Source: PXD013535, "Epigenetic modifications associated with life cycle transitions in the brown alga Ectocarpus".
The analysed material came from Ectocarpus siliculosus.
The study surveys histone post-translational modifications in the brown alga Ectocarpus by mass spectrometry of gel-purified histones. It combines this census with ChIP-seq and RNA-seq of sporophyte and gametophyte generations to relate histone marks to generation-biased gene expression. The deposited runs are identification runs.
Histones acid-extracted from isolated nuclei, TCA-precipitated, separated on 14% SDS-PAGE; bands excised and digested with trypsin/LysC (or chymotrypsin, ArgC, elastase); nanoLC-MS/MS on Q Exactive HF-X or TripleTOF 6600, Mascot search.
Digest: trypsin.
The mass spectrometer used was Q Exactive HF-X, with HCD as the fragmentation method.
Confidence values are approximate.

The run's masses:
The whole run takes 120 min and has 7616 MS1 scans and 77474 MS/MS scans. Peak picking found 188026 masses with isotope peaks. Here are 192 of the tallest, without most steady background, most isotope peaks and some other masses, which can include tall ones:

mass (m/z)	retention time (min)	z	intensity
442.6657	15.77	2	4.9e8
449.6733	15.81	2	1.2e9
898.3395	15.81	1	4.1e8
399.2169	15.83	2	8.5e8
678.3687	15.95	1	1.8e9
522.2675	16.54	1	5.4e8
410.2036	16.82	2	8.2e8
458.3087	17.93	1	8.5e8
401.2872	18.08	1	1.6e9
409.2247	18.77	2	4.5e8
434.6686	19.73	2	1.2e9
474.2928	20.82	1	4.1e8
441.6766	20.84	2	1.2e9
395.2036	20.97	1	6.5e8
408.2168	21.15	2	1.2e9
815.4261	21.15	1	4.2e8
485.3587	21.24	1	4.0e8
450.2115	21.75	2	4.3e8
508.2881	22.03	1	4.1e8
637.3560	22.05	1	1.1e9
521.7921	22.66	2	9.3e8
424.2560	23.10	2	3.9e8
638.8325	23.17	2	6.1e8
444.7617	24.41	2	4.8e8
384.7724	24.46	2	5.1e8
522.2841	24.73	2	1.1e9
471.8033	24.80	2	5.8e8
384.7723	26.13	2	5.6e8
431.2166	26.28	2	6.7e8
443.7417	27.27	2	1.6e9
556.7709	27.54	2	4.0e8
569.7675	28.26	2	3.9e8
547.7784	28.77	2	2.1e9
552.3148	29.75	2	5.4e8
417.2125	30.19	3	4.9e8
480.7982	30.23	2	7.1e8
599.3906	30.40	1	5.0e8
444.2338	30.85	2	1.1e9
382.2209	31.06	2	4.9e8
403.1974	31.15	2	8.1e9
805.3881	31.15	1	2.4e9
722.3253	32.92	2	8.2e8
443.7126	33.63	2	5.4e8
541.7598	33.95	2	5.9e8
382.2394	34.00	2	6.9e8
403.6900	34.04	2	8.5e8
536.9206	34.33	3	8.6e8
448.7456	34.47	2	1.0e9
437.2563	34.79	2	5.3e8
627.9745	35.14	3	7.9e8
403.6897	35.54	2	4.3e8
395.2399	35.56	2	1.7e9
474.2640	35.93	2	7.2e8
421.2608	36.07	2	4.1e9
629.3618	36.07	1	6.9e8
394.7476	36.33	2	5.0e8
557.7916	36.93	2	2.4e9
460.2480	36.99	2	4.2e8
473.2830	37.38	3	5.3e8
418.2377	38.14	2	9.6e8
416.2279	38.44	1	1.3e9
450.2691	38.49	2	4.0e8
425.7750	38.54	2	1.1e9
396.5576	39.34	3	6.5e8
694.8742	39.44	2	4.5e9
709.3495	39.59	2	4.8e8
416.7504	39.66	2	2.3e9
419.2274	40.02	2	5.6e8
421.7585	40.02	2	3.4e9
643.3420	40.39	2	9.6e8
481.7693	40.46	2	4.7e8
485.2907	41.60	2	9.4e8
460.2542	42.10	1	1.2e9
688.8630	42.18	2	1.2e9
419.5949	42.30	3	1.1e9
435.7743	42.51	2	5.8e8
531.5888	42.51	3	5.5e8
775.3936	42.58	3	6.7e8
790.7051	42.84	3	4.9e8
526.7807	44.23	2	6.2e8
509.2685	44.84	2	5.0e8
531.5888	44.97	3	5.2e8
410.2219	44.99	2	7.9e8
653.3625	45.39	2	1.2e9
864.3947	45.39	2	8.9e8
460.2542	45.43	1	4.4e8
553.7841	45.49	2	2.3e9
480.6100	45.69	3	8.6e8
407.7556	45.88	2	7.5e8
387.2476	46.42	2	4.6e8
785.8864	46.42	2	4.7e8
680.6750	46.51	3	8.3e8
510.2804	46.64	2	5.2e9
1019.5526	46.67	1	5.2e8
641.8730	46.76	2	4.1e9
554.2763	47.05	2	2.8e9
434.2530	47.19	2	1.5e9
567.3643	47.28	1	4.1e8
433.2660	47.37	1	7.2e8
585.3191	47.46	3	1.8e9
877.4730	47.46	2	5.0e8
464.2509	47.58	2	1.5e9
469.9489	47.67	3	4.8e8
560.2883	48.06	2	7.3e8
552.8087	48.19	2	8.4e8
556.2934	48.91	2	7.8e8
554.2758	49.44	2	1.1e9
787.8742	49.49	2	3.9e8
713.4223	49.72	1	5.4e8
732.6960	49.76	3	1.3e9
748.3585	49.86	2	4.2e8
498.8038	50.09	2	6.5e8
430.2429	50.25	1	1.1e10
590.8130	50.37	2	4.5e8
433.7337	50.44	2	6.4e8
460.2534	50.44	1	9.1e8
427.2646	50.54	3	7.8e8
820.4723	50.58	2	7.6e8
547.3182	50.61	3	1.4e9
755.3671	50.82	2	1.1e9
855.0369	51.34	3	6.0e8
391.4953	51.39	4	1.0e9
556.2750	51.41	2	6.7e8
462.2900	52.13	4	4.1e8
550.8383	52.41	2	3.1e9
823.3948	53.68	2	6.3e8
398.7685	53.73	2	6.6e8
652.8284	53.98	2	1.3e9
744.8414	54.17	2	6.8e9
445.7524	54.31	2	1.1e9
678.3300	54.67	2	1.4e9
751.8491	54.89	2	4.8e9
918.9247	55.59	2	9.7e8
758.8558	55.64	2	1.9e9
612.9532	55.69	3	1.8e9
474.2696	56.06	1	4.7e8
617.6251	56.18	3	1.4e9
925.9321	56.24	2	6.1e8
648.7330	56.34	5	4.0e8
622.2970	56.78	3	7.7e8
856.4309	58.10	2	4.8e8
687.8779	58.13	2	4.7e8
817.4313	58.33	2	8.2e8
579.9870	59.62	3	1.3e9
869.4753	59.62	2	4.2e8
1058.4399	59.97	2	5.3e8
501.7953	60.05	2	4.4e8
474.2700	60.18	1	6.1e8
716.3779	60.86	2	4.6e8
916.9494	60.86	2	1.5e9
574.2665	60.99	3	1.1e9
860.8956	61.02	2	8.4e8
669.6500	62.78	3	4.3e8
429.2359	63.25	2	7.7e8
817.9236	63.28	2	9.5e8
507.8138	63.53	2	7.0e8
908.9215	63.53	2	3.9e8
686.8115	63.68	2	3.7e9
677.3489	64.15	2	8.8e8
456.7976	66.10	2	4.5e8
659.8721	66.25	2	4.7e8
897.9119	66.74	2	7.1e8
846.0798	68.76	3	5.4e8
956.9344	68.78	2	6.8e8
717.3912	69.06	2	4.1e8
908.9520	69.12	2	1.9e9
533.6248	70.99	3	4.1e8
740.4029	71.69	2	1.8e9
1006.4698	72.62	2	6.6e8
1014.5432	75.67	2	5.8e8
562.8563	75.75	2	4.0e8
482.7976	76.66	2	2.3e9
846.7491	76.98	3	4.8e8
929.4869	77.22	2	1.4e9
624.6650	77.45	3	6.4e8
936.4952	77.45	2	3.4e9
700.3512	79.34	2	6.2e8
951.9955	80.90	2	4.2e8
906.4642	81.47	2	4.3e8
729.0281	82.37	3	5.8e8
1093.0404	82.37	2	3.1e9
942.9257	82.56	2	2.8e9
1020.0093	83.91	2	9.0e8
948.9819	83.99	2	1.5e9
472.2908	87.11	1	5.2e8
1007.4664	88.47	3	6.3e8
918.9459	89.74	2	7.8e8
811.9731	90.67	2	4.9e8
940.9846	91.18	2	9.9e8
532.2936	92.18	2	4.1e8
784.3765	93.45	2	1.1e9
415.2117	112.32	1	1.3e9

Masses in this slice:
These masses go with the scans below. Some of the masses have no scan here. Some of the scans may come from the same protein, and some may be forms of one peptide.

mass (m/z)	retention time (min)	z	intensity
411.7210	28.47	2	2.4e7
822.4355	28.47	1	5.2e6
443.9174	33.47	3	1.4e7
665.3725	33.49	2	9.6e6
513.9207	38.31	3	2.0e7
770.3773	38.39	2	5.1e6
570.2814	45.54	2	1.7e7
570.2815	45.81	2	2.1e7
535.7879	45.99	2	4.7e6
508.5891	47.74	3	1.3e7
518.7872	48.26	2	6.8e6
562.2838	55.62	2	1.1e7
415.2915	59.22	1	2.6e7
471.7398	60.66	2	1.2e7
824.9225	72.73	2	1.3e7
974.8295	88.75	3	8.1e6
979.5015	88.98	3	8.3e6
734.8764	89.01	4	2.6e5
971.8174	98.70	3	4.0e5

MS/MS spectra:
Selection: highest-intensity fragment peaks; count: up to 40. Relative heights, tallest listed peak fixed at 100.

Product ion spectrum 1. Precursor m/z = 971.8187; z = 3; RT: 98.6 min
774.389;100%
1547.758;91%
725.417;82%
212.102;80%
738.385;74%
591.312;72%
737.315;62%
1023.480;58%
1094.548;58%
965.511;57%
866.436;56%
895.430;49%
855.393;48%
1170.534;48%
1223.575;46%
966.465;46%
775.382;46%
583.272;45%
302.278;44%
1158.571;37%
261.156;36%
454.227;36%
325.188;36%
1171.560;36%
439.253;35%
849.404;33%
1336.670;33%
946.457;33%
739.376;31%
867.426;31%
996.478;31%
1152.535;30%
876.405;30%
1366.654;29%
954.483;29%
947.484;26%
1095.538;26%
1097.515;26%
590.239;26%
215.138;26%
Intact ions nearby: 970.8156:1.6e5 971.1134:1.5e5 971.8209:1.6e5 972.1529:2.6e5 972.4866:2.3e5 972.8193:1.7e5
Candidate: TGKPVEIC(+47.98)FFPVPNLEEVQFGTATNK
Reliability: probable, 90%
Fragment annotation: 261.156 y2, 591.312 y6, 738.385 y7, 866.436 y8, 965.511 y9, 1094.548 y10, 1223.575 y11, 1336.670 y12, 1547.758 y14, 774.389 y14++, 725.417 b7, 876.405 b8, 1023.480 b9, 1170.534 b10, 1366.654 b12, 849.404 y8-NH3, 947.484 y9-H2O, 1152.535 b10-H2O, 966.465 b17-NH3++, 212.102 PN internal, 325.188 PNL internal, 439.253 PVEI internal, 454.227 PNLE internal, 583.272 PNLEE internal, 737.315 PVEIC(+47.98)F internal

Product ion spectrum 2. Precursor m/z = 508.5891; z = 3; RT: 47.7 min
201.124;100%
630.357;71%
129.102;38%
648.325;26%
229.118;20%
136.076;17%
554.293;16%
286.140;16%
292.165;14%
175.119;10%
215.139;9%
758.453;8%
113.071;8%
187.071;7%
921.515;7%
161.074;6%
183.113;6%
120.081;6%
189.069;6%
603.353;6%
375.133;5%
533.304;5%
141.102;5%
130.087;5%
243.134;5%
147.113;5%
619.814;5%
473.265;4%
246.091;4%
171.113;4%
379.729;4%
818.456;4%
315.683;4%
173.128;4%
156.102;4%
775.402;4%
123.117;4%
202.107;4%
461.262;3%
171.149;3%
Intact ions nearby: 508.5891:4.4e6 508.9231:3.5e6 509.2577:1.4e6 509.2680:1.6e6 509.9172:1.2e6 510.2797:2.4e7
Candidate: DLGMGEYKPGSTIR
Reliability: confident, 99%
Fragment annotation: 175.119 y1, 533.304 y5, 630.357 y6, 315.683 y6++, 758.453 y7, 379.729 y7++, 921.515 y8, 461.262 y8++, 554.293 y10++, 619.814 y11++, 648.325 y12++, 229.118 b2, 286.140 b3, 201.124 a2, 161.074 GM-CO internal, 171.113 LG internal, 187.071 GE internal, 189.069 GM internal, 215.139 TI internal, 246.091 GMG internal, 292.165 YK internal, 375.133 GMGE internal, 136.076 Y immonium

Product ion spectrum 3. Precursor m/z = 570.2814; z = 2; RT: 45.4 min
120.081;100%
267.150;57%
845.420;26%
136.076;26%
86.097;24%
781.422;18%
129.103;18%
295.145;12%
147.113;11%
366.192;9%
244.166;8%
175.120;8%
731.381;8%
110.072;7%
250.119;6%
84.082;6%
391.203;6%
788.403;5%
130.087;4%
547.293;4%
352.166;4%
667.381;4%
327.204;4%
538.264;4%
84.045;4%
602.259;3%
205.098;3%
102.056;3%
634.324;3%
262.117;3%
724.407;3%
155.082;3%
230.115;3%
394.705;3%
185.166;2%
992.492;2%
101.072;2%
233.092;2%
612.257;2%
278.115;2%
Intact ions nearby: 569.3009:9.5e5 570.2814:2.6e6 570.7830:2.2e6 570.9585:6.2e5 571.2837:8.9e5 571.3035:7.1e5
Candidate: FFGGPSGVM(+15.99)PK
Reliability: confident, 99%
Fragment annotation: 147.113 y1, 244.166 y2, 391.203 y3, 547.293 y5, 634.324 y6, 731.381 y7, 366.192 y7++, 788.403 y8, 394.705 y8++, 845.420 y9, 992.492 y10, 295.145 b2, 352.166 b3, 129.103 y1-H2O, 130.087 y1-NH3, 327.204 y3-CH4SO, 667.381 y7-CH4SO, 781.422 y9-CH4SO, 267.150 a2, 155.082 GP internal, 205.098 FG internal, 262.117 FGG internal, 84.082 K-NH3 immonium, 120.081 F immonium

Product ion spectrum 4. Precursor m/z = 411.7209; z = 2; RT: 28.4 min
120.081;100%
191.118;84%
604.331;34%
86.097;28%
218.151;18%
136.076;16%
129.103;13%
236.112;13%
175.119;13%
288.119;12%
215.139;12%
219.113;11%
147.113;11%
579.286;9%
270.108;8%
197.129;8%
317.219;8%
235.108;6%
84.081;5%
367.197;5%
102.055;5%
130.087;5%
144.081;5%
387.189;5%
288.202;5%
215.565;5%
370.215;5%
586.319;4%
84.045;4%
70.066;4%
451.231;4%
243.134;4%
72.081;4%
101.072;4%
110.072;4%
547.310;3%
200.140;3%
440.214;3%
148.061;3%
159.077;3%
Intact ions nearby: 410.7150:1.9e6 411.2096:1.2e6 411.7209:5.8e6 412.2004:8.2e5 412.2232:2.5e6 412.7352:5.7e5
Candidate: AFGTEVAK
Reliability: confident, 99%
Fragment annotation: 147.113 y1, 218.151 y2, 317.219 y3, 547.310 y5, 604.331 y6, 219.113 b2, 129.103 y1-H2O, 130.087 y1-NH3, 200.140 y2-H2O, 586.319 y6-H2O, 367.197 y7-H2O++, 191.118 a2, 159.077 GT internal, 270.108 GTE-H2O internal, 288.119 GTE internal, 387.189 GTEV internal, 72.081 V immonium, 84.045 E-H2O immonium, 84.081 K-NH3 immonium, 102.055 E immonium, 120.081 F immonium

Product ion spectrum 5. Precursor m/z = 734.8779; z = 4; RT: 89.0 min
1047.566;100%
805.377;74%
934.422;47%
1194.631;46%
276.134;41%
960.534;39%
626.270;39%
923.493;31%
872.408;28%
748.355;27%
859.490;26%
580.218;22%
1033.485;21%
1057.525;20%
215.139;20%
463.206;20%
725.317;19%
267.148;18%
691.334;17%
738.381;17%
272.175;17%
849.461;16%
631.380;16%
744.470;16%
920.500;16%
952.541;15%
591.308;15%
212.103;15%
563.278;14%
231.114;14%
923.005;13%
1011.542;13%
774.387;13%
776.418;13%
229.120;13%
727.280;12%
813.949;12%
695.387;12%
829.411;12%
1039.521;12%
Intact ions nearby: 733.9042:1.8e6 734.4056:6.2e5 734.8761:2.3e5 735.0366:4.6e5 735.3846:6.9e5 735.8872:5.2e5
Candidate: TGK(+14.02)PVEIC(+57.02)FFPVPNLEEVQFGTATNK
Reliability: unlikely, 25%
Close rivals: TGKPVE(+14.02)IC(+57.02)FFPVPNLEEVQFGTATNK - unlikely, 10%
The doubt is over which residue is modified.
Fragment annotation (top candidate): 591.308 y6, 738.381 y7, 774.387 y14++

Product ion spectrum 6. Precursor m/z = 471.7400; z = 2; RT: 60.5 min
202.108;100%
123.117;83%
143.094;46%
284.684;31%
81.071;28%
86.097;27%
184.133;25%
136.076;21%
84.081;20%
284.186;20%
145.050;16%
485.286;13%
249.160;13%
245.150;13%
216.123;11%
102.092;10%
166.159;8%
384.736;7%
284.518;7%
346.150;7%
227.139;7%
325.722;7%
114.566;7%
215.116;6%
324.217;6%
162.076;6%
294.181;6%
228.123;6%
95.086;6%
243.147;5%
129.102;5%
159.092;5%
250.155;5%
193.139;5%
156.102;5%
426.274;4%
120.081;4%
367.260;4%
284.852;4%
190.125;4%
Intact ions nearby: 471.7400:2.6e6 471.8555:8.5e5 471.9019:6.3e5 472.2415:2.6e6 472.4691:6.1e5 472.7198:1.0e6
Candidate: LYEGWFK
Reliability: possible, 60%
Fragment annotation: 294.181 y2, 129.102 y1-H2O, 249.160 a2, 84.081 K-NH3 immonium, 86.097 L/I immonium, 120.081 F immonium, 136.076 Y immonium, 159.092 W immonium

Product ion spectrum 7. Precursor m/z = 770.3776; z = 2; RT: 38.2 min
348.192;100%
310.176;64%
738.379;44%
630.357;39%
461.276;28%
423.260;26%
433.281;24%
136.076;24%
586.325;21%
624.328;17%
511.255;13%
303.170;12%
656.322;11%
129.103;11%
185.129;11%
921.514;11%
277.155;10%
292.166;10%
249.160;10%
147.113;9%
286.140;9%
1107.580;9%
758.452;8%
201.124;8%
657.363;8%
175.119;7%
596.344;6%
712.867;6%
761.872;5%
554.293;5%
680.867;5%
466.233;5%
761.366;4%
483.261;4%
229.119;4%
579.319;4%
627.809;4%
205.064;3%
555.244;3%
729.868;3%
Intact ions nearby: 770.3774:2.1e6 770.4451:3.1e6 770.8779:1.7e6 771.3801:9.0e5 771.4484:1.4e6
Against scan 2, this peptide measures about 16.00 Da heavier. Shared peaks include that scan's b2, b3, y1, y6, y7, y8 and y10++. Shifted by that mass, divided by the ion's charge: scan 2's y11++ to 627.809, y12++ to 656.322.
Candidate: DLGM(+15.99)GEYKPGSTIR
Reliability: confident, 99%
Fragment annotation: 175.119 y1, 630.357 y6, 758.452 y7, 921.514 y8, 1107.580 y10, 554.293 y10++, 627.809 y11++, 656.322 y12++, 712.867 y13++, 229.119 b2, 286.140 b3, 680.867 y13-CH4SO++, 555.244 b6-CH4SO, 201.124 a2, 738.379 precursor-CH4SO++, 761.366 precursor-H2O++, 761.872 precursor-NH3++, 136.076 Y immonium

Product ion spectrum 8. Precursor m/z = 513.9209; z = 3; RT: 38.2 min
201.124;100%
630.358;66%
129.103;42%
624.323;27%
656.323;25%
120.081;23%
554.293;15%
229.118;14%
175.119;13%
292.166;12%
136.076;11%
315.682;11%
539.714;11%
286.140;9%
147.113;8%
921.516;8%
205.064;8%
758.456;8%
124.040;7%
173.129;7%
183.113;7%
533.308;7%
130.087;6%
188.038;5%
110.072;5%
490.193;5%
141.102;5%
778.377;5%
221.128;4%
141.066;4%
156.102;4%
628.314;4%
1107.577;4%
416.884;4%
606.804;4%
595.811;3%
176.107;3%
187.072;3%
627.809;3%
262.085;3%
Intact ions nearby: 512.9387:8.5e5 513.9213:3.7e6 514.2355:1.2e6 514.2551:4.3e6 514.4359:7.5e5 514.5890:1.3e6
Same neutral mass as scan 7, in a different charge state and at about the same time. The peaks in common include scan 7's y1, y6, y7, y8, y10, y10++, y11++ and y12++.
Candidate: DLGM(+15.99)GEYKPGSTIR
Reliability: confident, 99%
Fragment annotation: 175.119 y1, 533.308 y5, 630.358 y6, 315.682 y6++, 758.456 y7, 921.516 y8, 1107.577 y10, 554.293 y10++, 627.809 y11++, 656.323 y12++, 229.118 b2, 286.140 b3, 490.193 b5, 595.811 y11-CH4SO++, 624.323 y12-CH4SO++, 201.124 a2, 187.072 GE internal, 205.064 GM(+15.99) internal, 262.085 GM(+15.99)G internal, 292.166 YK internal, 136.076 Y immonium, 628.314 y11++ isotope

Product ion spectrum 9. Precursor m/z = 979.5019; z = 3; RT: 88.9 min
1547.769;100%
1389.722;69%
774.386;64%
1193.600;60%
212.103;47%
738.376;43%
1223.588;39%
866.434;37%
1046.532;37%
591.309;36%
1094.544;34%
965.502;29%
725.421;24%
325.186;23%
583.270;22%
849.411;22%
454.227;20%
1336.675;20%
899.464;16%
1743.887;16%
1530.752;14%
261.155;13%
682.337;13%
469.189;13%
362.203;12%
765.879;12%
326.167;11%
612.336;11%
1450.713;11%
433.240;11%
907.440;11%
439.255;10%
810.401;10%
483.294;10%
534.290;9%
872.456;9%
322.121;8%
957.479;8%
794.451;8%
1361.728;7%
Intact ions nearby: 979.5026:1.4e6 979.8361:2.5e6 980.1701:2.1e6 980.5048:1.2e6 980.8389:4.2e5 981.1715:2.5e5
Relative to scan 1, the neutral mass is about 23.05 Da heavier. Shared peaks include scan 1's y7, y8, y9, y10, y11, y12, y14 and y14++. Shifted by that mass: that scan's b8 to 899.464, b9 to 1046.532, b10 to 1193.600, b12 to 1389.722.
Candidate: TGKPVEIC(+71.04)FFPVPNLEEVQFGTATNK
Reliability: probable, 90%
Fragment annotation: 261.155 y2, 362.203 y3, 433.240 y4, 534.290 y5, 591.309 y6, 738.376 y7, 866.434 y8, 965.502 y9, 1094.544 y10, 1223.588 y11, 1336.675 y12, 1450.713 y13, 1547.769 y14, 774.386 y14++, 1743.887 y16, 483.294 b5, 612.336 b6, 725.421 b7, 899.464 b8, 1046.532 b9, 1193.600 b10, 1389.722 b12, 849.411 y8-NH3, 1530.752 y14-NH3, 765.879 y14-NH3++, 1361.728 a12, 212.103 PN internal, 322.121 C(+71.04)F internal, 325.186 PNL internal, 439.255 PVEI internal, 454.227 PNLE internal, 469.189 C(+71.04)FF internal, 583.270 PNLEE internal, 682.337 PNLEEV internal

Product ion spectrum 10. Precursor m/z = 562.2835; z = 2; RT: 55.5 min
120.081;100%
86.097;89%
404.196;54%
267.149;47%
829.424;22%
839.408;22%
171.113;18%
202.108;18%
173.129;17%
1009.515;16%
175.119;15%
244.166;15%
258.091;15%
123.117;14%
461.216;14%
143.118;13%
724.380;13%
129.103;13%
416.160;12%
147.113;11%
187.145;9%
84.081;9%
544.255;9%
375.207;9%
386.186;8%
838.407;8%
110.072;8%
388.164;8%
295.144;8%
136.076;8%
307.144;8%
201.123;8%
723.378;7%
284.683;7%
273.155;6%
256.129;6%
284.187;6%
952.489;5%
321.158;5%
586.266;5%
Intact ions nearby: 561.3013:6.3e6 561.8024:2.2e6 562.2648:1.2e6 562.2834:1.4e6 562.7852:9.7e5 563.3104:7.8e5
Against scan 3, the neutral mass is about 16.00 Da lighter. The peaks in common include that scan's b2, y1 and y2. Shifted by that mass: scan 3's y3 to 375.207, y9 to 829.424.
Candidate: FFGGPSGVMPK
Reliability: likely, 70%
Fragment annotation: 147.113 y1, 244.166 y2, 375.207 y3, 829.424 y9, 295.144 b2, 129.103 y1-H2O, 267.149 a2, 84.081 K-NH3 immonium, 120.081 F immonium

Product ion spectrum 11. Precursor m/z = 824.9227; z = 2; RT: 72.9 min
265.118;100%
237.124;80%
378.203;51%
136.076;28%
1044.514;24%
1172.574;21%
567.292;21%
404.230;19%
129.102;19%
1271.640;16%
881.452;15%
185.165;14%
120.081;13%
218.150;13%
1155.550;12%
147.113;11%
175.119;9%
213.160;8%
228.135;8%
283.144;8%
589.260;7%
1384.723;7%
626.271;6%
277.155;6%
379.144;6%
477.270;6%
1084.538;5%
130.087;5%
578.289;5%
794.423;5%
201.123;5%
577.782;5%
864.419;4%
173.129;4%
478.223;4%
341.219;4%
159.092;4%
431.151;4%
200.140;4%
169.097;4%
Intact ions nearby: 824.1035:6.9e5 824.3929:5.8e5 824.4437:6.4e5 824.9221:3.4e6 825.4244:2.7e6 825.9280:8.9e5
Candidate: TYLVQYSNIYWAK
Reliability: confident, 99%
Fragment annotation: 147.113 y1, 218.150 y2, 404.230 y3, 567.292 y4, 794.423 y6, 881.452 y7, 1044.514 y8, 1172.574 y9, 1271.640 y10, 1384.723 y11, 265.118 b2, 378.203 b3, 477.270 b4, 129.102 y1-H2O, 130.087 y1-NH3, 200.140 y2-H2O, 201.123 y2-NH3, 864.419 y7-NH3, 1155.550 y9-NH3, 577.782 y9-H2O++, 237.124 a2, 185.165 LV-CO internal, 213.160 LV internal, 228.135 VQ internal, 277.155 YL internal, 341.219 LVQ internal, 136.076 Y immonium, 159.092 W immonium, 578.289 y9-H2O++ isotope

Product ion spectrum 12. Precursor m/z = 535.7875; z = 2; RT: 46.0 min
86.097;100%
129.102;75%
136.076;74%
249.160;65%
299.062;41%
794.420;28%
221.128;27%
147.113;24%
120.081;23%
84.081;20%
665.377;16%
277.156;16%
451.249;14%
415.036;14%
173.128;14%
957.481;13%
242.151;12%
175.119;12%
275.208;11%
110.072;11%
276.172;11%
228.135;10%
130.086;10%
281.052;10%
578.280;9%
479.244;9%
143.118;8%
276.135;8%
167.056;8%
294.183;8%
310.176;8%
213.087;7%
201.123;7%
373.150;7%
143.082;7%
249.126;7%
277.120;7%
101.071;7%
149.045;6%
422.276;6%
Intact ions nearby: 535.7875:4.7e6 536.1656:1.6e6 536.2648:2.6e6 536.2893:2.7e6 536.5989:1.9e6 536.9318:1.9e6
Candidate: LYEGWFKK
Reliability: confident, 99%
Fragment annotation: 147.113 y1, 275.208 y2, 422.276 y3, 665.377 y5, 794.420 y6, 957.481 y7, 479.244 y7++, 277.156 b2, 129.102 y1-H2O, 130.086 y1-NH3, 249.160 a2, 276.172 FK internal, 373.150 EGW internal, 84.081 K-NH3 immonium, 86.097 L/I immonium, 120.081 F immonium, 136.076 Y immonium

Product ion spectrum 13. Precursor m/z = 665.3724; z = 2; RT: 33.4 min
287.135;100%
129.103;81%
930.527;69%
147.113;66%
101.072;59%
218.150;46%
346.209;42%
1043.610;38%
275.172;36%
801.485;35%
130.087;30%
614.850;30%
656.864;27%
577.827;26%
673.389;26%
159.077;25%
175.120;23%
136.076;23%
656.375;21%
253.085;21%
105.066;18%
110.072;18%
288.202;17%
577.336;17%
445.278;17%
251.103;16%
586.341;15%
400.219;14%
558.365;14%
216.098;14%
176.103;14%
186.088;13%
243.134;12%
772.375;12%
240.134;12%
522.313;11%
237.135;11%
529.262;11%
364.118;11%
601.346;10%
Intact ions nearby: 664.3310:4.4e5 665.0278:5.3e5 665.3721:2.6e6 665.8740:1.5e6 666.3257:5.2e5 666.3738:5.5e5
Candidate: TGQIEKDIVAGAK
Reliability: confident, 99%
Fragment annotation: 147.113 y1, 218.150 y2, 275.172 y3, 346.209 y4, 445.278 y5, 558.365 y6, 673.389 y7, 801.485 y8, 930.527 y9, 1043.610 y10, 522.313 y10++, 586.341 y11++, 614.850 y12++, 159.077 b2, 287.135 b3, 400.219 b4, 529.262 b5, 129.103 y1-H2O, 130.087 y1-NH3, 577.336 y11-H2O++, 577.827 y11-NH3++, 656.864 precursor-NH3++, 186.088 GQ internal, 243.134 IE internal, 101.072 Q immonium

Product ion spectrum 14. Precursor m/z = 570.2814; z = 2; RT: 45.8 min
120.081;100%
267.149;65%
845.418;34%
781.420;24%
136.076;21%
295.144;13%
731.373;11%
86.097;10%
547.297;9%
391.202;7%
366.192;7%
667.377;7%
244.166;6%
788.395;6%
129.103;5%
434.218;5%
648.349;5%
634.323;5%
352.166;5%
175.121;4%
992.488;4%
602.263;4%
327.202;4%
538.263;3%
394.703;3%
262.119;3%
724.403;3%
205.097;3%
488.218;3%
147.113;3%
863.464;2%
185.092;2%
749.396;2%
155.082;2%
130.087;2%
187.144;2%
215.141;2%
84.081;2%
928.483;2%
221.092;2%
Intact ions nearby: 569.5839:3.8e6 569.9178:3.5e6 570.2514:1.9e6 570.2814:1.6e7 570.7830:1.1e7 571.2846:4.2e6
The same precursor as scan 3 and at about the same time. Recurring here: scan 3's y5, y6, y7, y7++, y8, y8++, y9 and y10.
Candidate: FFGGPSGVM(+15.99)PK
Reliability: confident, 99%
Fragment annotation: 147.113 y1, 244.166 y2, 391.202 y3, 547.297 y5, 634.323 y6, 731.373 y7, 366.192 y7++, 788.395 y8, 394.703 y8++, 845.418 y9, 992.488 y10, 295.144 b2, 352.166 b3, 129.103 y1-H2O, 130.087 y1-NH3, 327.202 y3-CH4SO, 667.377 y7-CH4SO, 724.403 y8-CH4SO, 781.420 y9-CH4SO, 928.483 y10-CH4SO, 267.149 a2, 155.082 GP internal, 185.092 PS internal, 205.097 FG internal, 262.119 FGG internal, 488.218 PSGVM(+15.99) internal, 84.081 K-NH3 immonium, 120.081 F immonium

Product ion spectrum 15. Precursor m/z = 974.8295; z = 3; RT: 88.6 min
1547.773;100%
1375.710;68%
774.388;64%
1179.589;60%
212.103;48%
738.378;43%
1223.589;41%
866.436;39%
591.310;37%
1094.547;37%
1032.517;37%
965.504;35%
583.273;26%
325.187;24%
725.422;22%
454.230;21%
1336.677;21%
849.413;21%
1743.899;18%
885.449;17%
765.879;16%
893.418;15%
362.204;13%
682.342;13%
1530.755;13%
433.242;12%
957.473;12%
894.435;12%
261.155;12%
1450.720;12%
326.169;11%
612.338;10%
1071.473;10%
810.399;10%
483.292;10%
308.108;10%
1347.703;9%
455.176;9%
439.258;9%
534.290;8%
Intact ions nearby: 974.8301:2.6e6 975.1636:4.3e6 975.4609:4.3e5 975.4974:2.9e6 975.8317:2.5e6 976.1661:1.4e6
Compared with scan 1, this peptide measures about 9.03 Da heavier. The peaks in common include scan 1's y7, y8, y9, y10, y11, y12, y14 and y14++. Moved by the same mass: that scan's b8 to 885.449, b9 to 1032.517, b10 to 1179.589, b12 to 1375.710.
Candidate: TGKPVEIC(+57.02)FFPVPNLEEVQFGTATNK
Reliability: confident, 99%
Fragment annotation: 261.155 y2, 362.204 y3, 433.242 y4, 534.290 y5, 591.310 y6, 738.378 y7, 866.436 y8, 965.504 y9, 1094.547 y10, 1223.589 y11, 1336.677 y12, 1450.720 y13, 1547.773 y14, 774.388 y14++, 1743.899 y16, 483.292 b5, 612.338 b6, 725.422 b7, 885.449 b8, 1032.517 b9, 1179.589 b10, 1375.710 b12, 849.413 y8-NH3, 1530.755 y14-NH3, 765.879 y14-NH3++, 212.103 PN internal, 308.108 C(+57.02)F internal, 325.187 PNL internal, 326.169 PVE internal, 439.258 PVEI internal, 454.230 PNLE internal, 455.176 C(+57.02)FF internal, 583.273 PNLEE internal, 682.342 PNLEEV internal

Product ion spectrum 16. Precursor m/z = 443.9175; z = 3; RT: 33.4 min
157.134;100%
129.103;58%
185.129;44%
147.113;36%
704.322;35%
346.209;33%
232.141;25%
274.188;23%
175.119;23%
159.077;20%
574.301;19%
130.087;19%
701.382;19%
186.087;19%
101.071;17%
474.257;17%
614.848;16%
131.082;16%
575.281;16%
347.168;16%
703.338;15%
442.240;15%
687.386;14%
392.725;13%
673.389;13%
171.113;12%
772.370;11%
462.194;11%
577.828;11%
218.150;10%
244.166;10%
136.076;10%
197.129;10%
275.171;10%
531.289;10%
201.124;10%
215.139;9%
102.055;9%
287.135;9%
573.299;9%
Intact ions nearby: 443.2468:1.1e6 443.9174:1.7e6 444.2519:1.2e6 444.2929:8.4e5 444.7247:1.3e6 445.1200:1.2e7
The same neutral mass as scan 13, at another charge and at about the same time. The peaks in common include scan 13's b2, b3, y1, y2, y3, y4, y7 and y12++.
Candidate: TGQIEKDIVAGAK
Reliability: confident, 99%
Fragment annotation: 147.113 y1, 218.150 y2, 275.171 y3, 346.209 y4, 673.389 y7, 614.848 y12++, 159.077 b2, 287.135 b3, 129.103 y1-H2O, 130.087 y1-NH3, 201.124 y2-NH3, 577.828 y11-NH3++, 131.082 a2, 101.071 Q immonium, 102.055 E immonium

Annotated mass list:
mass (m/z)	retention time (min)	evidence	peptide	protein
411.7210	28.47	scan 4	AFGTEVAK	Immunophilin (D7FZ58)
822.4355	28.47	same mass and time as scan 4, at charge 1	AFGTEVAK	Immunophilin (D7FZ58)
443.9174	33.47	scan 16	TGQIEKDIVAGAK	Immunophilin (D7FZ58)
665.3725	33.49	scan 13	TGQIEKDIVAGAK	Immunophilin (D7FZ58)
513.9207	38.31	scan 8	DLGM(+15.99)GEYKPGSTIR	Immunophilin (D7FZ58)
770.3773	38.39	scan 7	DLGM(+15.99)GEYKPGSTIR	Immunophilin (D7FZ58)
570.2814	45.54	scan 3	FFGGPSGVM(+15.99)PK	Immunophilin (D7FZ58)
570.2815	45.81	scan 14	FFGGPSGVM(+15.99)PK	Immunophilin (D7FZ58)
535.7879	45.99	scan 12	LYEGWFKK	Immunophilin (D7FZ58)
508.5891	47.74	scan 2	DLGMGEYKPGSTIR	Immunophilin (D7FZ58)
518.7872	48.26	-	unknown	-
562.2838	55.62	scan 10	FFGGPSGVMPK (uncertain)	Immunophilin (D7FZ58), if the peptide is right
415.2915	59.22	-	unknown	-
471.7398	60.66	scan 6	LYEGWFK (uncertain)	Immunophilin (D7FZ58), if the peptide is right
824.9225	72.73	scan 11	TYLVQYSNIYWAK	Immunophilin (D7FZ58)
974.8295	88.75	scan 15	TGKPVEIC(+57.02)FFPVPNLEEVQFGTATNK	Immunophilin (D7FZ58)
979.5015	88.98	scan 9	TGKPVEIC(+71.04)FFPVPNLEEVQFGTATNK	Immunophilin (D7FZ58)
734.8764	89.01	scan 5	TGK(+14.02)PVEIC(+57.02)FFPVPNLEEVQFGTATNK (only a guess)	Immunophilin (D7FZ58), if the peptide is right
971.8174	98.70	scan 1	TGKPVEIC(+47.98)FFPVPNLEEVQFGTATNK	Immunophilin (D7FZ58)

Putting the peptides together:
- Scans 1, 2, 3, 4, 7, 8, 9, 11, 12, 13, 14, 15 and 16: 7 peptides of Immunophilin (Esi_0355_0021, D7FZ58). These scans cover residues 48-79 and 84-144 of its 315 residues. Scans 5, 6 and 10 may belong here too.